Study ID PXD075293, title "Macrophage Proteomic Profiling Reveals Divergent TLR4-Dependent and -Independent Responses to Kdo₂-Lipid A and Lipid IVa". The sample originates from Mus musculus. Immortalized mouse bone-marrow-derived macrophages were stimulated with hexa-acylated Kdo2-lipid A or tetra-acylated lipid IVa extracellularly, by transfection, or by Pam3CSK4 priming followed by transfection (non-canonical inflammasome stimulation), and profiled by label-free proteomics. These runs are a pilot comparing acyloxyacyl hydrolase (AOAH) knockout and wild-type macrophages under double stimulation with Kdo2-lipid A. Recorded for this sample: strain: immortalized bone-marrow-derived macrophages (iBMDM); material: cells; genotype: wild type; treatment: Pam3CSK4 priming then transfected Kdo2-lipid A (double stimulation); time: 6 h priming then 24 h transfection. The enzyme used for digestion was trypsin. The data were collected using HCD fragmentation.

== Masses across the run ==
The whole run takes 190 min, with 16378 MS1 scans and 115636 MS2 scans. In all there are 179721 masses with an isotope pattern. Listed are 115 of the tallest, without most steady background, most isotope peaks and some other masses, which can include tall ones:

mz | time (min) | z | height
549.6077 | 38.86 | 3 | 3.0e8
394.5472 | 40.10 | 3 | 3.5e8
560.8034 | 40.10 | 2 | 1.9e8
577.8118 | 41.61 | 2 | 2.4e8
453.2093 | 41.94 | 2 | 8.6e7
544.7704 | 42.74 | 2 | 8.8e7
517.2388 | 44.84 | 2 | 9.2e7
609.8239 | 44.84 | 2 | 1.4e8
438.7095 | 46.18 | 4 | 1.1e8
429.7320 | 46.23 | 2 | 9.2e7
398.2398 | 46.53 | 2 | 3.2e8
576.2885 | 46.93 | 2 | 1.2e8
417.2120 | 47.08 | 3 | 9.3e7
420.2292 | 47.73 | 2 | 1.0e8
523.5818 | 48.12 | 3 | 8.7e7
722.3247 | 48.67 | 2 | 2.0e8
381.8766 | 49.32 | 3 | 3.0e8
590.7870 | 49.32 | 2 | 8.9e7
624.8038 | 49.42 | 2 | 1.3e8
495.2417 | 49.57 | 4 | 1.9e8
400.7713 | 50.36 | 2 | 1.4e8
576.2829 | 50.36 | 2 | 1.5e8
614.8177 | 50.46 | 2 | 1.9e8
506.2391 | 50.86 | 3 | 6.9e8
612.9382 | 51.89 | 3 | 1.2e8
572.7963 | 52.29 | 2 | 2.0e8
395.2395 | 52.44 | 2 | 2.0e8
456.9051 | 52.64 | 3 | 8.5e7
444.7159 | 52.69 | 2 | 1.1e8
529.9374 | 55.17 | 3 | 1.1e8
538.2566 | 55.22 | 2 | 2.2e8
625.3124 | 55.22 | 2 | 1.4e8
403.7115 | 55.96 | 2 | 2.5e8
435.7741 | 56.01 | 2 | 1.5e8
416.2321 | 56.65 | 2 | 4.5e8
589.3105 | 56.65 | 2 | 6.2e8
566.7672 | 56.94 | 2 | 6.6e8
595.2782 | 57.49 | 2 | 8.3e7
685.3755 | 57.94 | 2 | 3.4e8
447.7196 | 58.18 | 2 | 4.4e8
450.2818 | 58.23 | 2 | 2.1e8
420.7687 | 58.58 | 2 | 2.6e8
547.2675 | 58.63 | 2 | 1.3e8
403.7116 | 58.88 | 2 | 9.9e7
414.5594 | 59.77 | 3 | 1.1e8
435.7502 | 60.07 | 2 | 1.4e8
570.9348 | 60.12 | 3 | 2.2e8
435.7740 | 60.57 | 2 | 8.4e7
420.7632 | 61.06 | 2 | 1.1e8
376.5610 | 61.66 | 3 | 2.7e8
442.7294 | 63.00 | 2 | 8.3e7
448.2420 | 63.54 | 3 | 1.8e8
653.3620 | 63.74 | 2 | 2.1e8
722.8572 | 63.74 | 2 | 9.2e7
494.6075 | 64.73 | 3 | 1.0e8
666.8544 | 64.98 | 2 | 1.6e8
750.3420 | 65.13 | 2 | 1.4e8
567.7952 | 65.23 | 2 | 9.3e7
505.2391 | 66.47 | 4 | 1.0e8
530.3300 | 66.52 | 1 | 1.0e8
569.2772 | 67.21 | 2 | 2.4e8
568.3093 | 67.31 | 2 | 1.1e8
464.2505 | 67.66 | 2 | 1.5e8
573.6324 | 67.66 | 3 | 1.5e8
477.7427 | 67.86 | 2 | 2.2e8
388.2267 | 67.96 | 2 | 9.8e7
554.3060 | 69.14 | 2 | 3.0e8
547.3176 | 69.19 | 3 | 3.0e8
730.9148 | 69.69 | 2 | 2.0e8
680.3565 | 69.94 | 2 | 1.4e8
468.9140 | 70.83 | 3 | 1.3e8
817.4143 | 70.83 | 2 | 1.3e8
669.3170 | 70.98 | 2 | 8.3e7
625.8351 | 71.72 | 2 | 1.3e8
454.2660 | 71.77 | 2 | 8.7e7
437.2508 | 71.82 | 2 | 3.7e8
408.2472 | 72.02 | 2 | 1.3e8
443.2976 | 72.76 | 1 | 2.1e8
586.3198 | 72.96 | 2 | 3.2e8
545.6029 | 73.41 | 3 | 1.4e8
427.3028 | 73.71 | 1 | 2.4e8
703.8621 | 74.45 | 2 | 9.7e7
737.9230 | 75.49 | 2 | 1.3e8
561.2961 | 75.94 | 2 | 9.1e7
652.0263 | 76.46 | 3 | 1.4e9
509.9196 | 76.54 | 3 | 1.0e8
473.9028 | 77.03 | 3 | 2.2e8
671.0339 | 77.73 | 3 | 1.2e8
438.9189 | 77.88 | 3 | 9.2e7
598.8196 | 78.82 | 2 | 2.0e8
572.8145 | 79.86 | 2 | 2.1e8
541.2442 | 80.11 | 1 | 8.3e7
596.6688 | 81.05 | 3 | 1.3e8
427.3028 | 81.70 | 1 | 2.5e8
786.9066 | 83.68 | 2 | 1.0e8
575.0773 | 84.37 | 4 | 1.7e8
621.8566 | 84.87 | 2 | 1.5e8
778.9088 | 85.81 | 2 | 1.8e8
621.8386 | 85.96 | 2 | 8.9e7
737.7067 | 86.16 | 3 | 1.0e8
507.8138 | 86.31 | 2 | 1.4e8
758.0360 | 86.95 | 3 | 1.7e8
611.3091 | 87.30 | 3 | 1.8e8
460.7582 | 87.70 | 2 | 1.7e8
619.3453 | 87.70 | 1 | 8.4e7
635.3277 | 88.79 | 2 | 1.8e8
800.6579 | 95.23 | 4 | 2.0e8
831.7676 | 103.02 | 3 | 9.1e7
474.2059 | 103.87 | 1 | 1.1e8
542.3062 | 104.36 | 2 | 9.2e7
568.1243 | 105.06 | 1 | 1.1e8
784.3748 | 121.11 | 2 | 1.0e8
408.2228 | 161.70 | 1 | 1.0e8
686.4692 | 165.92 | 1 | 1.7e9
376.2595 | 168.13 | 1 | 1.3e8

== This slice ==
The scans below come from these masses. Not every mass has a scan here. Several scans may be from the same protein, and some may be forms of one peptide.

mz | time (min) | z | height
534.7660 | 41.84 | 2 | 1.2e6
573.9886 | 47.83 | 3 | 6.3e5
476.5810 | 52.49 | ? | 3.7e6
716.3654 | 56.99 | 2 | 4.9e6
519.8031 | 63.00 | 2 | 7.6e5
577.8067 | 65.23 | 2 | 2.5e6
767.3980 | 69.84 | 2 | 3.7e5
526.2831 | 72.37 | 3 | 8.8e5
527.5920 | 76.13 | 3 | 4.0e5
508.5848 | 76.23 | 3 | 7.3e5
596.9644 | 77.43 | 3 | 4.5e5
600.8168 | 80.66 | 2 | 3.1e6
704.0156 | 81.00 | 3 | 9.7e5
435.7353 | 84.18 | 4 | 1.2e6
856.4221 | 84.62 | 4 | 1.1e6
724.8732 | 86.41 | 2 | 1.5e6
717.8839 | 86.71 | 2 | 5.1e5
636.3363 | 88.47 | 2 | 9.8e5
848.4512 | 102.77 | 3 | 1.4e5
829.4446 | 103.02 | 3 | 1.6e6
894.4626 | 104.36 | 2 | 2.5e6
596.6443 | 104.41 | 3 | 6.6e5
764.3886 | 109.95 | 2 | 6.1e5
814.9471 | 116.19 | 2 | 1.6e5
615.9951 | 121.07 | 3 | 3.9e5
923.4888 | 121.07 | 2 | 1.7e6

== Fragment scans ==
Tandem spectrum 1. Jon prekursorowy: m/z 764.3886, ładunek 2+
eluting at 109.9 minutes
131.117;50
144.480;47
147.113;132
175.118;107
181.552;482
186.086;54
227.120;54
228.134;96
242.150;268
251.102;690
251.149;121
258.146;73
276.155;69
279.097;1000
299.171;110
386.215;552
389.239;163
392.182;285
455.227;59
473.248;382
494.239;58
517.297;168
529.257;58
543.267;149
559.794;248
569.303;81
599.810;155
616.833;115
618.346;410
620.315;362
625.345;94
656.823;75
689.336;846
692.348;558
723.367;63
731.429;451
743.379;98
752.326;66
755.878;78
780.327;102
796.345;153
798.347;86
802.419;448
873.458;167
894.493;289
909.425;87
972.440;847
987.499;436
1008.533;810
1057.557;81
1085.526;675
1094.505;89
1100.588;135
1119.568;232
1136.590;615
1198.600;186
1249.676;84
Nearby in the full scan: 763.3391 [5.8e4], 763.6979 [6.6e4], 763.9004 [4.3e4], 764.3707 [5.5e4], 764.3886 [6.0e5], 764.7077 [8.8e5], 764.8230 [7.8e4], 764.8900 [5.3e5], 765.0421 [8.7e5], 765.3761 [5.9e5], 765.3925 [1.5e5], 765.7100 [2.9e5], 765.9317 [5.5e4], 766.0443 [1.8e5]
Peak identities: 147.113 -> y1 +K, 276.155 -> y2 +E, 389.239 -> y3 +L, 517.297 -> y4 +Q, 618.346 -> y5 +T, 731.429 -> y6 +L, 894.493 -> y7 +Y, 1008.533 -> y8 +N, 1136.590 -> y9 +Q, 1249.676 -> y10 +I, 625.345 -> y10++, 279.097 -> b2 +DY, 392.182 -> b3 +I, 258.146 -> y2-H2O, 1119.568 -> y9-NH3, 559.794 -> y9-H2O++, 616.833 -> y10-NH3++, 780.327 -> b6-NH3, 251.102 -> a2, 755.878 -> precursor-NH3++, 242.150 -> int. IQ
Proposed sequence: DYIQNYLTQLEK, 99%

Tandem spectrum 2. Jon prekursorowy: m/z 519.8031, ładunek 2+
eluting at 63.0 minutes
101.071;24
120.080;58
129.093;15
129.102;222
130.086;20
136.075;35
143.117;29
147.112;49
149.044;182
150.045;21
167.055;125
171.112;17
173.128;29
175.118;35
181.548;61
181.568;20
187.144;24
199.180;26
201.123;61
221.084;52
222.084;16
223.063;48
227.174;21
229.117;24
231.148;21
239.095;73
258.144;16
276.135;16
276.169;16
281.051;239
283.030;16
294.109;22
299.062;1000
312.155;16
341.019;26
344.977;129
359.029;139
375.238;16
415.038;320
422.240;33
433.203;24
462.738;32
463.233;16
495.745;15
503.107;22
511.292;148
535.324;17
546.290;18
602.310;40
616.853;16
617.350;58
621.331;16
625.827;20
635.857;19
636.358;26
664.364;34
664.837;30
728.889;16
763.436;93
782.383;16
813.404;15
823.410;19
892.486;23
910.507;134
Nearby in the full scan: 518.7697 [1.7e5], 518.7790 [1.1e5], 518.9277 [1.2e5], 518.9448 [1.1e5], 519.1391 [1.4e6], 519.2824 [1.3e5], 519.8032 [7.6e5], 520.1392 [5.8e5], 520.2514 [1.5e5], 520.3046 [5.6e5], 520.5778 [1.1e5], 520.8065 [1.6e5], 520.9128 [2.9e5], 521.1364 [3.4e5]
Peak identities: 147.112 -> y1 +K, 422.240 -> y3 +FQ, 535.324 -> y4 +I, 664.364 -> y5 +E, 763.436 -> y6 +V, 910.507 -> y7 +F, 276.169 -> b2 +KF, 375.238 -> b3 +V, 892.486 -> b7, 129.102 -> y1-H2O, 130.086 -> y1-NH3, 258.144 -> y2-NH3, 511.292 -> precursor-NH3++, 101.071 -> immonium Q, 120.080 -> immonium F
Proposed sequence: KFVEIFQK, 99%

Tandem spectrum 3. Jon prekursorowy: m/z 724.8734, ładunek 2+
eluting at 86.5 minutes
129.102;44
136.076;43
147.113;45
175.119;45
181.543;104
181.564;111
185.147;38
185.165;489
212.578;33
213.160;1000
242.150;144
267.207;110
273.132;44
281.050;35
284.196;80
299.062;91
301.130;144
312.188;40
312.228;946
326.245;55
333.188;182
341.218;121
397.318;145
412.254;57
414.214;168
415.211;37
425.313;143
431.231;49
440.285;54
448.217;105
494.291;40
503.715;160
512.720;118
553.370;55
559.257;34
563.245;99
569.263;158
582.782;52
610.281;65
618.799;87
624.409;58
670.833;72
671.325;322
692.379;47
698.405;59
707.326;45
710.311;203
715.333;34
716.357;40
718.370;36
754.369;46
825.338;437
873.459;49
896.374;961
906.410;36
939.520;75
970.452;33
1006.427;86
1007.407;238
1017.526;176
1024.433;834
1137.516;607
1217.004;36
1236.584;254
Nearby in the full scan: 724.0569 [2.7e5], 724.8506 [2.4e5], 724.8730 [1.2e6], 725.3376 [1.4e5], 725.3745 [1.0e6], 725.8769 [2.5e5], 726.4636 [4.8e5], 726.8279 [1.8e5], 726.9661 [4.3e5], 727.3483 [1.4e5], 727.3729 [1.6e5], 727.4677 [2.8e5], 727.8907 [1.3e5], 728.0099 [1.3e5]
Peak identities: 175.119 -> y1 +R, 333.188 -> y3 +GT, 448.217 -> y4 +D, 563.245 -> y5 +D, 710.311 -> y6 +F, 825.338 -> y7 +D, 896.374 -> y8 +A, 1024.433 -> y9 +Q, 512.720 -> y9++, 1137.516 -> y10 +I, 569.263 -> y10++, 1236.584 -> y11 +V, 618.799 -> y11++, 213.160 -> b2 +VL, 312.228 -> b3 +V, 425.313 -> b4 +I, 553.370 -> b5 +Q, 624.409 -> b6 +A, 1006.427 -> y9-H2O, 1007.407 -> y9-NH3, 503.715 -> y9-H2O++, 610.281 -> y11-NH3++, 185.165 -> a2, 397.318 -> a4, 716.357 -> precursor-NH3++, 242.150 -> int. IQ, 326.245 -> int. LVI, 341.218 -> int. VIQ, 412.254 -> int. VIQA
Proposed sequence: VLVIQADFDDGTR, 99%

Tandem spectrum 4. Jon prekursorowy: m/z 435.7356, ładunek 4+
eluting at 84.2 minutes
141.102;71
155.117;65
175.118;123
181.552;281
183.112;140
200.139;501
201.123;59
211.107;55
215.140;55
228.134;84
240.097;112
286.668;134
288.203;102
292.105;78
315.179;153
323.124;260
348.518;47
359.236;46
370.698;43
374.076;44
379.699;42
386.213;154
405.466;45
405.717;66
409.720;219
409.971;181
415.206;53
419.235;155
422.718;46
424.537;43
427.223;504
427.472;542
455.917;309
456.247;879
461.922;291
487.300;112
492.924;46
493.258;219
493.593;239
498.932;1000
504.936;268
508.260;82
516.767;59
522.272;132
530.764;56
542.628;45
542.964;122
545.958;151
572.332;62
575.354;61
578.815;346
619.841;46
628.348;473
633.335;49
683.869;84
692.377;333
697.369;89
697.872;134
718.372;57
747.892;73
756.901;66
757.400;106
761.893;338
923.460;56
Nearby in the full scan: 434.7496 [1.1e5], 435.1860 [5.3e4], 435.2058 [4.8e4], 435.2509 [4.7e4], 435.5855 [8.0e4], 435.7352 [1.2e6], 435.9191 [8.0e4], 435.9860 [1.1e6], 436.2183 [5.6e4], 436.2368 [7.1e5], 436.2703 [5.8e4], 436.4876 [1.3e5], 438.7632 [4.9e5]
Peak identities: 175.118 -> y1 +R, 288.203 -> y2 +L, 572.332 -> y4 +HF, 286.668 -> y4++, 315.179 -> y5++ +G, 379.699 -> y6++ +E, 522.272 -> y8++ +RE, 348.518 -> y8+++, 578.815 -> y9++ +L, 386.213 -> y9+++, 628.348 -> y10++ +V, 419.235 -> y10+++, 692.377 -> y11++ +Q, 461.922 -> y11+++, 756.901 -> y12++ +E, 504.936 -> y12+++, 542.628 -> y13+++ +L, 228.134 -> b2 +NL, 370.698 -> y6-H2O++, 619.841 -> y10-NH3++, 683.869 -> y11-NH3++, 747.892 -> y12-H2O++, 211.107 -> b2-NH3, 200.139 -> a2, 757.400 -> y12++ isotope
Proposed sequence: NLEQVLREEGHFLR, 99%

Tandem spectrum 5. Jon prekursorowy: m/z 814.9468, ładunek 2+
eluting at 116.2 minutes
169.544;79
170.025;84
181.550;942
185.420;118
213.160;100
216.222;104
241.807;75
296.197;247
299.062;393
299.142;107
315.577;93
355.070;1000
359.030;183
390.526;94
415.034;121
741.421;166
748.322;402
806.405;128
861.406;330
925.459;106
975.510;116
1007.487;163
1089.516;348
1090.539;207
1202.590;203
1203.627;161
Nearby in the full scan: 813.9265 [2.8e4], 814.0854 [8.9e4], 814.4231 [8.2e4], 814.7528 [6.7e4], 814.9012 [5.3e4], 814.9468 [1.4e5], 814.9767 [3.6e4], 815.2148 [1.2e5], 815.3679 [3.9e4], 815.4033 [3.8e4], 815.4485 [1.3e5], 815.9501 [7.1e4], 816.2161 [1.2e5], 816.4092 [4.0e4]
Peak identities: 748.322 -> y6, 861.406 -> y7 +L, 1089.516 -> y9 +DL, 1202.590 -> y10 +L, 296.197 -> b3-H2O
Proposed sequence: VTILLDLLNEDNTR, 90%

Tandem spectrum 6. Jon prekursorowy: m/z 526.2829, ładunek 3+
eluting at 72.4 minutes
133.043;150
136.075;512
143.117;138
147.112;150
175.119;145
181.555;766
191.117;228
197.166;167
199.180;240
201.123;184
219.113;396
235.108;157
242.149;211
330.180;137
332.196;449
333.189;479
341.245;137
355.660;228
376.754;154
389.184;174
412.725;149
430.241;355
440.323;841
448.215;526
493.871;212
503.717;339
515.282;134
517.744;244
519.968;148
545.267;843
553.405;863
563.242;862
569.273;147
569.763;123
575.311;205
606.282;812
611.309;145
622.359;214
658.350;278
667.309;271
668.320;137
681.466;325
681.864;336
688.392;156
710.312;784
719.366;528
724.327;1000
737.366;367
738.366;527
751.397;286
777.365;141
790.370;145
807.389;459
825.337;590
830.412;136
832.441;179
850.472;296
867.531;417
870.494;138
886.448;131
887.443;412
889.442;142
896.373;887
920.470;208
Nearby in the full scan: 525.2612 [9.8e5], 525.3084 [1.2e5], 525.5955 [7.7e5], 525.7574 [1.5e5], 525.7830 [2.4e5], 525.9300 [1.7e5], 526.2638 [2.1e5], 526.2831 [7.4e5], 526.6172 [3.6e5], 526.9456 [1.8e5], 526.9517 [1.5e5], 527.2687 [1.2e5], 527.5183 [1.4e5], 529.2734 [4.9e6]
Compared with scan 3, this peptide measures about 128.09 Da heavier. Recurring here: that scan's y1, y3, y4, y5, y6, y7 and y8. Shifted by that mass: scan 3's b3 to 440.323 (b4 here), b4 to 553.405 (b5 here), b5 to 681.466 (b6 here).
Peak identities: 175.119 -> y1 +R, 333.189 -> y3 +GT, 448.215 -> y4 +D, 563.242 -> y5 +D, 710.312 -> y6 +F, 355.660 -> y6++, 825.337 -> y7 +D, 896.373 -> y8 +A, 440.323 -> b4, 553.405 -> b5 +I, 681.466 -> b6 +Q, 376.754 -> b7++ +A, 867.531 -> b8 +D, 503.717 -> y9-H2O++
Proposed sequence: KVLVIQADFDDGTR, 99%

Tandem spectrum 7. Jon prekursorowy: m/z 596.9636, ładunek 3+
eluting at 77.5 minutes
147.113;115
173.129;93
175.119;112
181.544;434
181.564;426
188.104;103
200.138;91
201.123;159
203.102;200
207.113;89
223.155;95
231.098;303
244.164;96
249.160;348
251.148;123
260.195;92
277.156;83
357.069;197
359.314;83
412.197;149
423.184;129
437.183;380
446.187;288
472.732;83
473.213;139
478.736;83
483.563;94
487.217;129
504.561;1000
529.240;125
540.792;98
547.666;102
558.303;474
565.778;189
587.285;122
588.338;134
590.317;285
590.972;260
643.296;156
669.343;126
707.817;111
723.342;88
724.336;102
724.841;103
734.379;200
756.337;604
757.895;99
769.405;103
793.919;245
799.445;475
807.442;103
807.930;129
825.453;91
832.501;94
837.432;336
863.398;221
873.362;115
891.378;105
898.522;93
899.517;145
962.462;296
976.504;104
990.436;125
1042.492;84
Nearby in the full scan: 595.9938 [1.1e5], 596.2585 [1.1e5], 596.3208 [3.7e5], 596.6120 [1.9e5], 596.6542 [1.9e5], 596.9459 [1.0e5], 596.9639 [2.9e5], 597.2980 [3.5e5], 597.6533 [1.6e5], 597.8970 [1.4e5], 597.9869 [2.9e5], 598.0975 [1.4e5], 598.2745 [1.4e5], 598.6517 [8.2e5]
Peak identities: 147.113 -> y1 +K, 558.303 -> y4 +PWQ, 799.445 -> y6 +LQ, 898.522 -> y7 +V, 529.240 -> b4, 446.187 -> b7++ +M[Oxidation]NT, 990.436 -> b8 +V, 873.362 -> b7-H2O, 437.183 -> b7-H2O++, 412.197 -> int. QPW
Proposed sequence: HYLDM[Oxidation]NTVLQPWQK, 90%

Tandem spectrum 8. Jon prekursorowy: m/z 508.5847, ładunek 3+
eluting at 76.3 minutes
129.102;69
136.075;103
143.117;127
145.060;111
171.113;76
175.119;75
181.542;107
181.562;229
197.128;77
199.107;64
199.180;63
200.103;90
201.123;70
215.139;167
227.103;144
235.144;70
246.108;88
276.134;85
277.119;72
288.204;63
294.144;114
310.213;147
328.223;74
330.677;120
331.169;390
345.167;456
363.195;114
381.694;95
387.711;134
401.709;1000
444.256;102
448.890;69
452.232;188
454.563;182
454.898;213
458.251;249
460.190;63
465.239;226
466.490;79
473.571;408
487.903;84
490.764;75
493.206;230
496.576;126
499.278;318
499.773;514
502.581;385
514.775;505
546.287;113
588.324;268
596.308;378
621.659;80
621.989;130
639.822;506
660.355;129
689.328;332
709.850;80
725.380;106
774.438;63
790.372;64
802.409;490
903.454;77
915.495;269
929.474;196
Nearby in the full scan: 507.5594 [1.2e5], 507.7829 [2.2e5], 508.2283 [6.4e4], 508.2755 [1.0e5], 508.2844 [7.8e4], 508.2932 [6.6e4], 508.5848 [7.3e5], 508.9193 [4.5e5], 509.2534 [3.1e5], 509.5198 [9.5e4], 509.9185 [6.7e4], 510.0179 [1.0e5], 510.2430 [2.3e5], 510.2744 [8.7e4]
Peak identities: 175.119 -> y1 +R, 588.324 -> y5, 725.380 -> y6 +H, 363.195 -> y6++, 929.474 -> y8 +GF, 465.239 -> y8++, 514.775 -> y9++ +V, 596.308 -> y10++ +Y, 639.822 -> y11++ +S, 145.060 -> b2 +SG, 246.108 -> b3 +T, 709.850 -> y13-H2O++, 502.581 -> precursor-H2O+++, 136.075 -> immonium Y
Proposed sequence: SGTSYVGFHGGLWR, 99%

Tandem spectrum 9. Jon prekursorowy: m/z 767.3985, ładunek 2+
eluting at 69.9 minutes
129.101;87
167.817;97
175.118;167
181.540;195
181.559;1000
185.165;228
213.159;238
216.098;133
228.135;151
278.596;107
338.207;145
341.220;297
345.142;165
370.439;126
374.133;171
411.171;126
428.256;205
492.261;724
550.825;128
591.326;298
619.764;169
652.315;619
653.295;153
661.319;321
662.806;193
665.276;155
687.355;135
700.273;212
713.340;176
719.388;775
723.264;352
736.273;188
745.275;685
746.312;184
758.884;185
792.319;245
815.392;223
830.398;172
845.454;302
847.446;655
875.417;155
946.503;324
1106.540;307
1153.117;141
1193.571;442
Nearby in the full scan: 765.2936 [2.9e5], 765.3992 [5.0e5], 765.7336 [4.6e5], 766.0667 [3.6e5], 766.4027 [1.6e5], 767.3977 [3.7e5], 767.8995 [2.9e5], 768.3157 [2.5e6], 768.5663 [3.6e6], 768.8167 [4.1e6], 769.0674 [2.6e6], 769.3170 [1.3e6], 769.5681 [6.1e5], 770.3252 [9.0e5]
Peak identities: 175.118 -> y1 +R, 492.261 -> y4 +GM[Oxidation]L, 591.326 -> y5 +V, 719.388 -> y7 +GA, 847.446 -> y8 +Q, 946.503 -> y9 +V, 1106.540 -> y10 +C[Carbamidomethyl], 1193.571 -> y11 +S, 661.319 -> y12++ +Q, 213.159 -> b2 +LV, 341.220 -> b3 +Q, 428.256 -> b4 +S, 687.355 -> b6 +C[Carbamidomethyl]V, 815.392 -> b7 +Q, 652.315 -> y12-H2O++, 185.165 -> a2, 758.884 -> precursor-NH3++, 216.098 -> int. QS, 228.135 -> int. VQ
Proposed sequence: LVQSC[Carbamidomethyl]VQGAVGM[Oxidation]LR, 99%

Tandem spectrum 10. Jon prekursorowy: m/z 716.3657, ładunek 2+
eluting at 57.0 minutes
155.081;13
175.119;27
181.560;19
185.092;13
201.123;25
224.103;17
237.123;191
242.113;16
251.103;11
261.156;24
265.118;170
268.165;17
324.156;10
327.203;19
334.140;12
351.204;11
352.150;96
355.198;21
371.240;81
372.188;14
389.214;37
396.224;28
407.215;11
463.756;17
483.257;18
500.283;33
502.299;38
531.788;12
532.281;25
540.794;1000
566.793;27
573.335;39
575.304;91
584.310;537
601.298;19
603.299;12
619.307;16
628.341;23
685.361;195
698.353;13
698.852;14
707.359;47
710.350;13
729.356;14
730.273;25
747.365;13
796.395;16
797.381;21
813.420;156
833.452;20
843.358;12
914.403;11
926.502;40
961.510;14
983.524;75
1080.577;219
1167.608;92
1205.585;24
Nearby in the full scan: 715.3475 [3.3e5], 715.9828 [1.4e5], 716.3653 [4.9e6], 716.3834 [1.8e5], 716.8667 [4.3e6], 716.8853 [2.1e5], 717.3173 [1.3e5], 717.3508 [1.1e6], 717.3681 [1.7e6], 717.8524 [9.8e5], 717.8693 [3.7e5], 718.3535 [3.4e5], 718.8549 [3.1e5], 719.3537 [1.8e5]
Peak identities: 175.119 -> y1 +R, 371.240 -> y3 +PV, 500.283 -> y4 +E, 628.341 -> y5 +Q, 685.361 -> y6 +G, 813.420 -> y7 +Q, 407.215 -> y7++, 926.502 -> y8 +L, 463.756 -> y8++, 983.524 -> y9 +G, 1080.577 -> y10 +P, 540.794 -> y10++, 1167.608 -> y11 +S, 584.310 -> y11++, 265.118 -> b2 +TY, 352.150 -> b3 +S, 619.307 -> b6 +PGL, 747.365 -> b7 +Q, 483.257 -> y4-NH3, 796.395 -> y7-NH3, 531.788 -> y10-H2O++, 532.281 -> y10-NH3++, 575.304 -> y11-H2O++, 334.140 -> b3-H2O, 601.298 -> b6-H2O, 729.356 -> b7-H2O, 237.123 -> a2, 324.156 -> a3, 707.359 -> precursor-H2O++, 155.081 -> int. PG, 185.092 -> int. SP, 224.103 -> int. SPG-H2O, 242.113 -> int. SPG, 251.103 -> int. YS, 268.165 -> int. PGL, 355.198 -> int. SPGL, 396.224 -> int. PGLQ
Proposed sequence: TYSPGLQGQEPVR, 99%
Likely interfering peptide: EVDEQM[Oxidation]LAIQNK [z=2] - 261.156 -> y2, 389.214 -> y3, 502.299 -> y4, 573.335 -> y5, 833.452 -> y7, 961.510 -> y8, 1205.585 -> y10

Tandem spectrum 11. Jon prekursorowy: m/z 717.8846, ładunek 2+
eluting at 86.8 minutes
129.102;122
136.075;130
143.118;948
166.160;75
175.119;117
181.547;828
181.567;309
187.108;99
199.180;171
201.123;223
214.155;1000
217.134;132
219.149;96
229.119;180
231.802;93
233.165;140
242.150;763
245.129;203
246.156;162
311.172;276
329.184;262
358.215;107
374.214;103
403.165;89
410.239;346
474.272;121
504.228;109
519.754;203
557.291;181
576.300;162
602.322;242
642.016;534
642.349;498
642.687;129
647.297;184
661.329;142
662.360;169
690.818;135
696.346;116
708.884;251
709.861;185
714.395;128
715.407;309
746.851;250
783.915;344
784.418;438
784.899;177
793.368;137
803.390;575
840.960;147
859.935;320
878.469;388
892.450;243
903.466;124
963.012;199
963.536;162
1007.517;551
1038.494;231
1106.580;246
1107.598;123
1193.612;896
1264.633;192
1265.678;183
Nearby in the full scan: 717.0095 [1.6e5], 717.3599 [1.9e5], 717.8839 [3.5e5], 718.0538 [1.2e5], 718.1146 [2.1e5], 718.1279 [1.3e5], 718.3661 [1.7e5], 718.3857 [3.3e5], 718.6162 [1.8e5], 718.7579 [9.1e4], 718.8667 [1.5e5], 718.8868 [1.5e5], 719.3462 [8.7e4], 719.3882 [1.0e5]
Peak identities: 175.119 -> y1 +R, 246.156 -> y2 +A, 474.272 -> y4 +EV, 602.322 -> y5 +Q, 715.407 -> y6 +L, 878.469 -> y7 +Y, 1007.517 -> y8 +E, 1106.580 -> y9 +V, 1193.612 -> y10 +S, 242.150 -> b2 +[Carbamidomethyl]-IA, 329.184 -> b3 +S, 557.291 -> b5 +VE, 311.172 -> b3-H2O, 410.239 -> b4-H2O, 143.118 -> a1, 214.155 -> a2, 708.884 -> precursor-H2O++, 187.108 -> int. SV, 201.123 -> int. VE-CO, 229.119 -> int. VE, 136.075 -> immonium Y
Proposed sequence: [Carbamidomethyl]-IASVEYLQEVAR, 65%

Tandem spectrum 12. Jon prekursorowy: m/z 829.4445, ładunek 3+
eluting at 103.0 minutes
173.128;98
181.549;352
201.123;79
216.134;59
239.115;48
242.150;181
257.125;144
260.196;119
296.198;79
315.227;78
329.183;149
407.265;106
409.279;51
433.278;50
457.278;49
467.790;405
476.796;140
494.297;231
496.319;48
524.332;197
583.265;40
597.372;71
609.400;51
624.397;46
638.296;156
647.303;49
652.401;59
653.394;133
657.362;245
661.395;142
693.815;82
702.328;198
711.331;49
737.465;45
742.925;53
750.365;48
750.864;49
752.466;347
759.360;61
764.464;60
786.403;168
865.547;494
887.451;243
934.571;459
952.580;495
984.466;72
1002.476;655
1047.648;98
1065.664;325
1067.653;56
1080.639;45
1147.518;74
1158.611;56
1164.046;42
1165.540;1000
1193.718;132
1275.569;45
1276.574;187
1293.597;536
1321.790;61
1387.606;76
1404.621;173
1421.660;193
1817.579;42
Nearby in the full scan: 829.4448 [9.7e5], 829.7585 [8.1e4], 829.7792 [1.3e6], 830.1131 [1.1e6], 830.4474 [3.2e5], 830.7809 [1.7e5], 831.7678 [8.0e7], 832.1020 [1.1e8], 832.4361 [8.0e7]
Peak identities: 260.196 -> y2 +LK, 407.265 -> y3 +F, 494.297 -> y4 +S, 657.362 -> y5 +Y, 786.403 -> y6 +E, 887.451 -> y7 +T, 1002.476 -> y8 +D, 1165.540 -> y9 +Y, 1293.597 -> y10 +Q, 647.303 -> y10++, 1421.660 -> y11 +Q, 711.331 -> y11++, 1158.611 -> y20++, 242.150 -> b3 +GLA, 329.183 -> b4 +S, 457.278 -> b5 +K, 653.394 -> b7 +PV, 752.466 -> b8 +V, 865.547 -> b9 +L, 433.278 -> b9++, 952.580 -> b10 +S, 476.796 -> b10++, 1065.664 -> b11 +L, 1193.718 -> b12 +Q, 597.372 -> b12++, 1321.790 -> b13 +Q, 661.395 -> b13++, 742.925 -> b14++ +Y, 984.466 -> y8-H2O, 1147.518 -> y9-H2O, 1276.574 -> y10-NH3, 638.296 -> y10-H2O++, 1404.621 -> y11-NH3, 702.328 -> y11-H2O++, 759.360 -> y12-NH3++, 934.571 -> b10-H2O, 467.790 -> b10-H2O++, 1047.648 -> b11-H2O, 524.332 -> b11-H2O++, 173.128 -> int. LS-CO, 201.123 -> int. LS, 216.134 -> int. SK, 257.125 -> int. QQ, 296.198 -> int. PVV, 409.279 -> int. PVVL, 609.400 -> int. PVVLSL
Proposed sequence: GLASKPVVLSLQQYDTEYSFLK, 99%

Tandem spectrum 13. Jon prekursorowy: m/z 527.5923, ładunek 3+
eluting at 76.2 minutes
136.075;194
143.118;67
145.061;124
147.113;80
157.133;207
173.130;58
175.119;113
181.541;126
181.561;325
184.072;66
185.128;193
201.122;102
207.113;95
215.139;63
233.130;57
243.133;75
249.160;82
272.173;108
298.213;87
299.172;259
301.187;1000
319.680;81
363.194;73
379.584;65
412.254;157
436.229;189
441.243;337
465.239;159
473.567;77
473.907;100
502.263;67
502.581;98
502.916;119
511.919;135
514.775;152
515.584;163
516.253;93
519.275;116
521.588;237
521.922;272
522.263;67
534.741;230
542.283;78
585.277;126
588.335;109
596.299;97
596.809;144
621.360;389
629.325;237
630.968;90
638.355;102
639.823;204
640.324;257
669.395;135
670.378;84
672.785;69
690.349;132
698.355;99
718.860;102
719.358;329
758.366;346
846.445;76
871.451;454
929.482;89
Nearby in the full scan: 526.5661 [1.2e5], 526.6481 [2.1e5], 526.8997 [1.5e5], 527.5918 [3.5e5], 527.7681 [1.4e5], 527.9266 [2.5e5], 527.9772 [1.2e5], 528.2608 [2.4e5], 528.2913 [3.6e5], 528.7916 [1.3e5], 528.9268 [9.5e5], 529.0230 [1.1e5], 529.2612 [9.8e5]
Compared with scan 8, this peptide measures about 57.02 Da heavier. The peaks in common include scan 8's y1, y5, y6++, y8, y8++, y9++, y10++ and y11++.
Peak identities: 175.119 -> y1 +R, 588.335 -> y5, 363.194 -> y6++ +H, 929.482 -> y8 +GF, 465.239 -> y8++, 514.775 -> y9++ +V, 596.299 -> y10++ +Y, 639.823 -> y11++ +S, 690.349 -> y12++ +T, 718.860 -> y13++ +G, 145.061 -> b2 +GS, 184.072 -> b3-H2O, 521.588 -> precursor-H2O+++, 521.922 -> precursor-NH3+++, 136.075 -> immonium Y, 640.324 -> y11++ isotope
Proposed sequence: GSGTSYVGFHGGLWR, 99%

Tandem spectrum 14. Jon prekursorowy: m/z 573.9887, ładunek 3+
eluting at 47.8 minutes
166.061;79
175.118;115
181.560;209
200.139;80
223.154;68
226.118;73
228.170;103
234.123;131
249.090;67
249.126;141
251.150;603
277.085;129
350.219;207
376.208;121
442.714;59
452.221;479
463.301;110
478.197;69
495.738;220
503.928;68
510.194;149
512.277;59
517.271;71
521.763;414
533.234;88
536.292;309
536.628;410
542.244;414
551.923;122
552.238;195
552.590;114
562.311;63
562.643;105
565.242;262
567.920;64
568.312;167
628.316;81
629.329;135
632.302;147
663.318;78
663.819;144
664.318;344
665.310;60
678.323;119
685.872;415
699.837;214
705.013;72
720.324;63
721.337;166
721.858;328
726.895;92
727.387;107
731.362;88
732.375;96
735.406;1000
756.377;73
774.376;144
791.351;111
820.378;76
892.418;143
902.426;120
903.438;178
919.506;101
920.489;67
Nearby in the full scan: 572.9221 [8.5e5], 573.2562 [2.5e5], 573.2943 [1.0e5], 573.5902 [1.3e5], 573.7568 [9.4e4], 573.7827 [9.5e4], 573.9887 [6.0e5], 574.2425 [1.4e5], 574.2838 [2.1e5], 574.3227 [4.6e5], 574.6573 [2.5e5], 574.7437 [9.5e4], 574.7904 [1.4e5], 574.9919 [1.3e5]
Peak identities: 175.118 -> y1 +R, 774.376 -> y6, 902.426 -> y7 +Q, 629.329 -> y10++ +LNK, 685.872 -> y11++ +L, 735.406 -> y12++ +V, 536.292 -> y13+++ +H, 251.150 -> b2 +LH, 350.219 -> b3 +V, 463.301 -> b4 +L, 442.714 -> y7-H2O++, 726.895 -> y12-NH3++, 223.154 -> a2, 568.312 -> precursor-NH3+++, 536.628 -> y13+++ isotope
Proposed sequence: LHVLLNKQEENQVR, 90%

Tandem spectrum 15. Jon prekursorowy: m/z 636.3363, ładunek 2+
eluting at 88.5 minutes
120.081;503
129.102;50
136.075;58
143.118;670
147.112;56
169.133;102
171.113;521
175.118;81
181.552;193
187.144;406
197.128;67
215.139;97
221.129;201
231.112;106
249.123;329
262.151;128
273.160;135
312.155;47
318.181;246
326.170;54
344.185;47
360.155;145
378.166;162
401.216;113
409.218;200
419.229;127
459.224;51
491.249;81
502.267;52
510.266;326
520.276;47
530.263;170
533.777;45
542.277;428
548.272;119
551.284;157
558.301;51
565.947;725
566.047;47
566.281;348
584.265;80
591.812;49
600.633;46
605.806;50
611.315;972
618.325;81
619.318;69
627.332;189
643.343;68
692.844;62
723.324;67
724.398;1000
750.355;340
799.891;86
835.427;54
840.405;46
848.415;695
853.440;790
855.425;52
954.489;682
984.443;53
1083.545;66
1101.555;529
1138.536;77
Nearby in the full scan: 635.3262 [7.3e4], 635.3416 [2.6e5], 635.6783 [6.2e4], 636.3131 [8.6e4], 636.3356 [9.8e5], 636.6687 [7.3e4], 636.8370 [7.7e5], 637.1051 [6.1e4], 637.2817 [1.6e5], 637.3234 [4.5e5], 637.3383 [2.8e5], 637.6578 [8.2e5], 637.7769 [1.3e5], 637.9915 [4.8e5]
Peak identities: 175.118 -> y1 +R, 262.151 -> y2 +S, 409.218 -> y3 +F, 510.266 -> y4 +T, 611.315 -> y5 +T, 724.398 -> y6 +I, 853.440 -> y7 +E, 954.489 -> y8 +T, 1101.555 -> y9 +F, 551.284 -> y9++, 171.113 -> b2 +AV, 318.181 -> b3 +F, 419.229 -> b4 +T, 548.272 -> b5 +E, 835.427 -> y7-H2O, 1083.545 -> y9-H2O, 542.277 -> y9-H2O++, 591.812 -> y10-H2O++, 401.216 -> b4-H2O, 530.263 -> b5-H2O, 643.343 -> b6-H2O, 143.118 -> a2, 520.276 -> a5, 627.332 -> precursor-H2O++, 187.144 -> int. IT-CO, 197.128 -> int. IT-H2O, 215.139 -> int. IT, 221.129 -> int. FT-CO, 231.112 -> int. FT-H2O, 249.123 -> int. FT, 360.155 -> int. FTE-H2O, 378.166 -> int. FTE, 491.249 -> int. FTEI, 120.081 -> immonium F
Proposed sequence: AVFTEITTFSR, 99%

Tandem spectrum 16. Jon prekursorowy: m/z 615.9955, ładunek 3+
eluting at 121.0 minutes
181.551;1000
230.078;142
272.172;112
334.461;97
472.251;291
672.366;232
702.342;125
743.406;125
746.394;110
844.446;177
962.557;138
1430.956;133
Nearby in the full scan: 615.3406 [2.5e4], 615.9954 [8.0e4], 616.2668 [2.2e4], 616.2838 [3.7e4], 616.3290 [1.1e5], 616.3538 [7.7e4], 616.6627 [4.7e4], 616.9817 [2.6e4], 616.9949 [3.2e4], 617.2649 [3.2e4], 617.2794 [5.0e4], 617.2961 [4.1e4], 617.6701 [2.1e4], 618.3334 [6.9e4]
Peak identities: 472.251 -> y4, 672.366 -> y6 +SL, 743.406 -> y7 +A, 844.446 -> y8 +T, 230.078 -> b2 +DN
Proposed sequence: DNIQALSIFTASLPEAR, 90%

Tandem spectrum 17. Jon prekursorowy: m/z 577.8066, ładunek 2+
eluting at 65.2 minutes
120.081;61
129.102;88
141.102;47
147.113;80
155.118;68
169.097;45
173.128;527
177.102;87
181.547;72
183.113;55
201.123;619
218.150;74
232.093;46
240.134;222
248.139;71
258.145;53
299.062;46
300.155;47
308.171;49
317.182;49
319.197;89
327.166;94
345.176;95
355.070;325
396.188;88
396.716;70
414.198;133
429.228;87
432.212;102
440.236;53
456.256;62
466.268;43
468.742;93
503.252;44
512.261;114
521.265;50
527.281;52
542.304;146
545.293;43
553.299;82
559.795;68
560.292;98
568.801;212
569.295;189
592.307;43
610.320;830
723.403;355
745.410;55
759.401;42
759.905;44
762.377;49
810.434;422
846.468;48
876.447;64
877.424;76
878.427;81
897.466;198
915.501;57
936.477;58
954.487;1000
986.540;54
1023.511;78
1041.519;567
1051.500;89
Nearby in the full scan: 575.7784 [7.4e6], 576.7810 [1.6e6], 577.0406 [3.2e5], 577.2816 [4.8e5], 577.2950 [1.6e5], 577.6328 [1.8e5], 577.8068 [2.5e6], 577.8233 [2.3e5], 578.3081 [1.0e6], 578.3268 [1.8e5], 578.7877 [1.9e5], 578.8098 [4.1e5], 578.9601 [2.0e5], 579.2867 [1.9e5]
Peak identities: 147.113 -> y1 +K, 218.150 -> y2 +A, 319.197 -> y3 +T, 466.268 -> y4 +F, 553.299 -> y5 +S, 610.320 -> y6 +G, 723.403 -> y7 +L, 810.434 -> y8 +S, 897.466 -> y9 +S, 954.487 -> y10 +G, 1041.519 -> y11 +S, 521.265 -> y11++, 201.123 -> b2 +LS, 258.145 -> b3 +G, 345.176 -> b4 +S, 432.212 -> b5 +S, 545.293 -> b6 +L, 129.102 -> y1-H2O, 592.307 -> y6-H2O, 396.716 -> y8-H2O++, 440.236 -> y9-H2O++, 936.477 -> y10-H2O, 468.742 -> y10-H2O++, 1023.511 -> y11-H2O, 512.261 -> y11-H2O++, 183.113 -> b2-H2O, 240.134 -> b3-H2O, 327.166 -> b4-H2O, 414.198 -> b5-H2O, 527.281 -> b6-H2O, 173.128 -> a2, 317.182 -> a4, 568.801 -> precursor-H2O++, 569.295 -> precursor-NH3++, 232.093 -> int. SGS, 120.081 -> immonium F
Proposed sequence: LSGSSLGSFTAK, 99%

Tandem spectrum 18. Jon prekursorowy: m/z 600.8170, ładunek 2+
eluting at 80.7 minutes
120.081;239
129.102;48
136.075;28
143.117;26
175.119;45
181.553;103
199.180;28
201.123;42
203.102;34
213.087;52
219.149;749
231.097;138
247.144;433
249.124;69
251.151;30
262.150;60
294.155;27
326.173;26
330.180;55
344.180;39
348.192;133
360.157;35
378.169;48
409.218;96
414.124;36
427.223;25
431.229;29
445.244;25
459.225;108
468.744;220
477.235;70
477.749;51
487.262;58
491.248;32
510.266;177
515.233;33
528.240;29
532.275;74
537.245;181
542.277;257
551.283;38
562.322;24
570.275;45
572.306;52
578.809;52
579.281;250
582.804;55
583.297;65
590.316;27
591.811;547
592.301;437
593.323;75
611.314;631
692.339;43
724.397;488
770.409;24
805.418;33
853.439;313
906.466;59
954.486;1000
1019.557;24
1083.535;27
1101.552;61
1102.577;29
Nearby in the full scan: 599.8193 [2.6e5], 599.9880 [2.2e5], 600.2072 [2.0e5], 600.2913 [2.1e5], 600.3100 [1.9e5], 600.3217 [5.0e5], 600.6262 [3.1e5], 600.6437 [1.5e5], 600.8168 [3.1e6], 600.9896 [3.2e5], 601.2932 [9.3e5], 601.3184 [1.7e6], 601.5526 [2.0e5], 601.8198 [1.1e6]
Relative to scan 15, the neutral mass is about 71.04 Da lighter. Shared peaks include that scan's y3, y4, y5, y6, y7, y8, y9 and y9++. Moved by the same mass: that scan's b3 to 247.144 (b2 here), b4 to 348.192 (b3 here), b5 to 477.235 (b4 here).
Peak identities: 175.119 -> y1 +R, 262.150 -> y2 +S, 409.218 -> y3 +F, 510.266 -> y4 +T, 611.314 -> y5 +T, 724.397 -> y6 +I, 853.439 -> y7 +E, 427.223 -> y7++, 954.486 -> y8 +T, 477.749 -> y8++, 1101.552 -> y9 +F, 551.283 -> y9++, 247.144 -> b2 +VF, 348.192 -> b3 +T, 477.235 -> b4 +E, 590.316 -> b5 +I, 468.744 -> y8-H2O++, 1083.535 -> y9-H2O, 542.277 -> y9-H2O++, 330.180 -> b3-H2O, 459.225 -> b4-H2O, 572.306 -> b5-H2O, 219.149 -> a2, 562.322 -> a5, 591.811 -> precursor-H2O++, 592.301 -> precursor-NH3++, 203.102 -> int. TT, 213.087 -> int. TE-H2O, 231.097 -> int. TE, 249.124 -> int. FT, 326.173 -> int. TEI-H2O, 344.180 -> int. TEI, 491.248 -> int. FTEI, 120.081 -> immonium F
Proposed sequence: VFTEITTFSR, 99%

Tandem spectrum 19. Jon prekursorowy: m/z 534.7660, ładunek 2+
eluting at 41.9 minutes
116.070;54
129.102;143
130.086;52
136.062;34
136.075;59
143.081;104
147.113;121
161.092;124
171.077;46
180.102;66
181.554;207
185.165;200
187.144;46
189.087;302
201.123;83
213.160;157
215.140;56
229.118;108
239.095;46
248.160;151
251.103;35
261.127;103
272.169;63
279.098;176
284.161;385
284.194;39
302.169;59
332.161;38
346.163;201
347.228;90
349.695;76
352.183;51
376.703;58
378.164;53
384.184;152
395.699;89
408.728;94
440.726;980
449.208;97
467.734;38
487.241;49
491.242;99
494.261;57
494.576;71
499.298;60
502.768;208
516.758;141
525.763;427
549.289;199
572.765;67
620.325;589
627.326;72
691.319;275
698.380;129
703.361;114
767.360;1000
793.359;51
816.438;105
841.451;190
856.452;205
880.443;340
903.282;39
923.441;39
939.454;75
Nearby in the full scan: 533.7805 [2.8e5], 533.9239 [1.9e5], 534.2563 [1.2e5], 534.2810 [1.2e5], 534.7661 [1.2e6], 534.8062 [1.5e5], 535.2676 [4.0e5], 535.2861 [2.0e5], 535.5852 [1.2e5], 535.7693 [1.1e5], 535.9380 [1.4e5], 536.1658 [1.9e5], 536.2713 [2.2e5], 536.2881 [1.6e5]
Peak identities: 147.113 -> y1 +K, 248.160 -> y2 +T, 347.228 -> y3 +V, 549.289 -> y5 +SD, 620.325 -> y6 +A, 767.360 -> y7 +M[Oxidation], 384.184 -> y7++, 880.443 -> y8 +I, 440.726 -> y8++, 189.087 -> b2 +ST, 302.169 -> b3 +I, 449.208 -> b4 +M[Oxidation], 129.102 -> y1-H2O, 130.086 -> y1-NH3, 703.361 -> y7-CH4SO, 352.183 -> y7-CH4SO++, 408.728 -> y8-CH4SO++, 171.077 -> b2-H2O, 284.161 -> b3-H2O, 161.092 -> a2, 502.768 -> precursor-CH4SO++, 525.763 -> precursor-H2O++, 187.144 -> int. TI-CO, 201.123 -> int. VT, 215.140 -> int. TI, 261.127 -> int. IM[Oxidation], 332.161 -> int. IM[Oxidation]A
Proposed sequence: STIM[Oxidation]ASDVTK, 99%

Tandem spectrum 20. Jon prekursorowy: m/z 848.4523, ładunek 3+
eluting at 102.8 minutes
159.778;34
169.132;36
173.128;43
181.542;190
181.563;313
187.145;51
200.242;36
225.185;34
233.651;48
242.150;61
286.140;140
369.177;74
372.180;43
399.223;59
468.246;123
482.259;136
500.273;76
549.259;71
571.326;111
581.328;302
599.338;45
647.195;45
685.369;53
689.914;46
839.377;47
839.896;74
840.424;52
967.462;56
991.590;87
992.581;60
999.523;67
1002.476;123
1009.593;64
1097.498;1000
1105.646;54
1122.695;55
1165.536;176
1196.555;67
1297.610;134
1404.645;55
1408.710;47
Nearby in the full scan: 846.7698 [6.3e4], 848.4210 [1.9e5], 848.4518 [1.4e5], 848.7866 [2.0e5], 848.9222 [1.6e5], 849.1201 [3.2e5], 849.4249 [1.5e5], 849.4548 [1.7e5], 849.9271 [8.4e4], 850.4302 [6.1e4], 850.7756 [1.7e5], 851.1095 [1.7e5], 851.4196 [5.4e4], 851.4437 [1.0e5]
Peak identities: 1002.476 -> y8, 1165.536 -> y9 +Y, 242.150 -> b3 +GLA, 1009.593 -> b10, 1122.695 -> b11 +L, 689.914 -> b13++ +QQ, 1404.645 -> y11-NH3, 991.590 -> b10-H2O, 992.581 -> b10-NH3, 1105.646 -> b11-NH3
Proposed sequence: GLASK[Carbamidomethyl]PVVLSLQQYDTEYSFLK, 30%; alternatively [Carbamidomethyl]-GLASKPVVLSLQQYDTEYSFLK, 5%
The peaks do not settle the modification site.

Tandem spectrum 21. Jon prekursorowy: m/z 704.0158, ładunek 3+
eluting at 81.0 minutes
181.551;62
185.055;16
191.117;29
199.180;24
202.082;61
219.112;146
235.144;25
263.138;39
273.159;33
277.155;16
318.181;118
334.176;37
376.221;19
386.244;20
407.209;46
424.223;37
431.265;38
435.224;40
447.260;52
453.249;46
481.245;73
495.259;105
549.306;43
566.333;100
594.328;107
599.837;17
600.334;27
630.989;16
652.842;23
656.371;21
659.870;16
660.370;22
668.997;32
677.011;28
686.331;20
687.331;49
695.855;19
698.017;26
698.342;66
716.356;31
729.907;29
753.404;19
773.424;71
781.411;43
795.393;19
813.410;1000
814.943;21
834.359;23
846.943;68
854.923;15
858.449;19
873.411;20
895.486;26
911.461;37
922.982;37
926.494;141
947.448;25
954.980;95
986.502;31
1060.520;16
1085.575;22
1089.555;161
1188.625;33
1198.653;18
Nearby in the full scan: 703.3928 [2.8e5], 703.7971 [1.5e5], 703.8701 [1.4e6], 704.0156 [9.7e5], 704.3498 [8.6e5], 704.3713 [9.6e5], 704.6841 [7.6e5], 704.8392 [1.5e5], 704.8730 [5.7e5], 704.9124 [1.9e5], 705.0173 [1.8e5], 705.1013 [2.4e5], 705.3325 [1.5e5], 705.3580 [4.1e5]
Peak identities: 858.449 -> y7, 986.502 -> y8 +Q, 1085.575 -> y9 +V, 1198.653 -> y10 +L, 599.837 -> y10++, 656.371 -> y11++ +I, 729.907 -> y12++ +F, 773.424 -> y13++ +S, 846.943 -> y14++ +M[Oxidation], 911.461 -> y15++ +E, 954.980 -> y16++ +S, 202.082 -> b2 +SN, 814.943 -> y14-CH4SO++, 922.982 -> y16-CH4SO++, 185.055 -> b2-NH3, 698.017 -> precursor-H2O+++, 698.342 -> precursor-NH3+++
Proposed sequence: SNSEM[Oxidation]SFILVQSHM[Oxidation]NLLK, 99%
Likely interfering peptide: FAVYLPPQAESGK [z=2] - 219.112 -> b2, 318.181 -> b3, 481.245 -> b4, 594.328 -> b5, 716.356 -> y7, 813.410 -> y8, 926.494 -> y9, 1089.555 -> y10, 1188.625 -> y11

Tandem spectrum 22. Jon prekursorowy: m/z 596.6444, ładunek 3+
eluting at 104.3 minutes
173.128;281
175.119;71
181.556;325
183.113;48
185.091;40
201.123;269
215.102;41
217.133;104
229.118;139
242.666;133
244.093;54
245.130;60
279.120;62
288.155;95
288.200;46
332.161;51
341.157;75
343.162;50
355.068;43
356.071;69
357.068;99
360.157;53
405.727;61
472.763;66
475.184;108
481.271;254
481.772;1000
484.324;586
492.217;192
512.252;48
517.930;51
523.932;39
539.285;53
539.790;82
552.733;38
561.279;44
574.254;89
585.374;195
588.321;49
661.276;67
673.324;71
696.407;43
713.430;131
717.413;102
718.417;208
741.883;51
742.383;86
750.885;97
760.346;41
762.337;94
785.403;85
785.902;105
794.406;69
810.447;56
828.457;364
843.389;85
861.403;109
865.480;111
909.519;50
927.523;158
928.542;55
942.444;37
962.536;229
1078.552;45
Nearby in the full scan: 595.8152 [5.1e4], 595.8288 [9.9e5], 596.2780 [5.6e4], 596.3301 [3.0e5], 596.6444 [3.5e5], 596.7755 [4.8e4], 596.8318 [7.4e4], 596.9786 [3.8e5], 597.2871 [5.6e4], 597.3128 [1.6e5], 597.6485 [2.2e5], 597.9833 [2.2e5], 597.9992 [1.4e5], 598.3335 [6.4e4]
Peak identities: 175.119 -> y1 +R, 288.200 -> y2 +I, 484.324 -> y4 +PV, 242.666 -> y4++, 585.374 -> y5 +T, 713.430 -> y6 +Q, 828.457 -> y7 +D, 927.523 -> y8 +V, 750.885 -> y13++, 794.406 -> y14++ +S, 201.123 -> b2 +SL, 288.155 -> b3 +S, 762.337 -> b7, 861.403 -> b8 +V, 696.407 -> y6-NH3, 810.447 -> y7-H2O, 405.727 -> y7-H2O++, 909.519 -> y8-H2O, 741.883 -> y13-H2O++, 742.383 -> y13-NH3++, 785.403 -> y14-H2O++, 785.902 -> y14-NH3++, 183.113 -> b2-H2O, 843.389 -> b8-H2O, 942.444 -> b9-H2O, 173.128 -> a2, 185.091 -> int. SP, 215.102 -> int. DV, 217.133 -> int. PF-CO, 244.093 -> int. DQ, 245.130 -> int. PF, 332.161 -> int. SPF, 343.162 -> int. VDQ, 360.157 -> int. PFD, 475.184 -> int. PFDD, 574.254 -> int. PFDDV
Proposed sequence: SLSPFDDVVDQTPVIR, 99%

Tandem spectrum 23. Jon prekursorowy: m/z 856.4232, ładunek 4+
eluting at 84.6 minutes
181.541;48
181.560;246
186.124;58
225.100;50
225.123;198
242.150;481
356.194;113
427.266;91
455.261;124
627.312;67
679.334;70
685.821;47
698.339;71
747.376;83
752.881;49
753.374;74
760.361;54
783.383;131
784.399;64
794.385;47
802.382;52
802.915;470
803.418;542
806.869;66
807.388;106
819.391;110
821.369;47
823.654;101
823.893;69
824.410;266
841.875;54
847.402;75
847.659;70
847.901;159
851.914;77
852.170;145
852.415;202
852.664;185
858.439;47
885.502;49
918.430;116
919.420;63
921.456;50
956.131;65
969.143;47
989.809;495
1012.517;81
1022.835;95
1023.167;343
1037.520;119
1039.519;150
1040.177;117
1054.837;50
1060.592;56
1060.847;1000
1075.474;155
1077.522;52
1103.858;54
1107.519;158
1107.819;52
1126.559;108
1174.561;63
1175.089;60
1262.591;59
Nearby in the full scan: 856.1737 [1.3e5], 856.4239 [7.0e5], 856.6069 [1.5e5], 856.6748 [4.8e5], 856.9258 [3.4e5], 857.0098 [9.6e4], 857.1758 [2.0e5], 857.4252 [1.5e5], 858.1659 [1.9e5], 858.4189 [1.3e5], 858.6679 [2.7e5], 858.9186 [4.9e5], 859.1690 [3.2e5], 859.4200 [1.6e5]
Peak identities: 225.123 -> y4++, 679.334 -> y6 +ET, 921.456 -> y8 +EI, 1075.474 -> y18++, 918.430 -> y23+++, 956.131 -> y24+++ +I, 989.809 -> y25+++ +T, 1022.835 -> y26+++ +V, 1060.847 -> y27+++ +N, 242.150 -> b2 +LQ, 356.194 -> b3 +N, 455.261 -> b4 +V, 427.266 -> a4, 851.914 -> precursor-NH3++++, 852.170 -> precursor-NH3++++ isotope, 852.415 -> precursor-NH3++++ 2nd isotope, 852.664 -> precursor-NH3++++ 3rd isotope, 1023.167 -> y26+++ isotope
Proposed sequence: LQNVTISQLFKPEDKPEQEEM[Oxidation]EIETSQSK picked at isotope +1, 80%

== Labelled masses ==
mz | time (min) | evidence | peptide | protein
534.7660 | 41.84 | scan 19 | STIM[Oxidation]ASDVTK | Rnf213
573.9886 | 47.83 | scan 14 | LHVLLNKQEENQVR | Rnf213
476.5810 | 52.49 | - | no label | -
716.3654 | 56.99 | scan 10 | TYSPGLQGQEPVR | Rnf213
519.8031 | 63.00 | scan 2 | KFVEIFQK | Rnf213
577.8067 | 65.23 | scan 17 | LSGSSLGSFTAK | Rnf213
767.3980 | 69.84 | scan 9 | LVQSC[Carbamidomethyl]VQGAVGM[Oxidation]LR | Rnf213
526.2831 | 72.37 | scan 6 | KVLVIQADFDDGTR | Rnf213
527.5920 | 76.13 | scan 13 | GSGTSYVGFHGGLWR | Rnf213
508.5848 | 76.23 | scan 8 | SGTSYVGFHGGLWR | Rnf213
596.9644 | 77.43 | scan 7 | HYLDM[Oxidation]NTVLQPWQK | Rnf213
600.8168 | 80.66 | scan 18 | VFTEITTFSR | Rnf213
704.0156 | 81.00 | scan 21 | SNSEM[Oxidation]SFILVQSHM[Oxidation]NLLK | Rnf213
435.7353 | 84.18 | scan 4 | NLEQVLREEGHFLR | Rnf213
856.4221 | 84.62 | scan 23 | LQNVTISQLFKPEDKPEQEEM[Oxidation]EIETSQSK picked at isotope +1 (uncertain) | Rnf213, if the peptide is right
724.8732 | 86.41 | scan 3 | VLVIQADFDDGTR | Rnf213
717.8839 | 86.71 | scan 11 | [Carbamidomethyl]-IASVEYLQEVAR (uncertain) | Rnf213, if the peptide is right
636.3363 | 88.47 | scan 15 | AVFTEITTFSR | Rnf213
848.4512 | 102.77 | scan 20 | GLASK[Carbamidomethyl]PVVLSLQQYDTEYSFLK (only a guess) | Rnf213, if the peptide is right
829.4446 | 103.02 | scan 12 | GLASKPVVLSLQQYDTEYSFLK | Rnf213
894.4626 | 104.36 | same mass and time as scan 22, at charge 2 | SLSPFDDVVDQTPVIR | Rnf213
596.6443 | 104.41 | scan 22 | SLSPFDDVVDQTPVIR | Rnf213
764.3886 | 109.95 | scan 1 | DYIQNYLTQLEK | Rnf213
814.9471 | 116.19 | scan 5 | VTILLDLLNEDNTR | Rnf213
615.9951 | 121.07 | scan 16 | DNIQALSIFTASLPEAR | Rnf213
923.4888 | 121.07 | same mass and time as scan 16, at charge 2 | DNIQALSIFTASLPEAR | Rnf213

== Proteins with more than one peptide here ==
- Scans 1, 2, 3, 4, 5, 6, 7, 8, 9, 10, 12, 13, 14, 15, 16, 17, 18, 19, 21 and 22: 20 peptides of E3 ubiquitin-protein ligase RNF213 (Rnf213, E9Q555). These scans cover residues 2952-2968, 3131-3144, 3229-3240, 3272-3282, 3298-3319, 3332-3345, 3383-3397, 3407-3416, 3480-3493, 3506-3519, 3531-3544, 3632-3649, 3684-3691, 4066-4081, 4098-4109 and 4142-4168 of its 5148 residues. Scans 11, 20 and 23 may belong here too.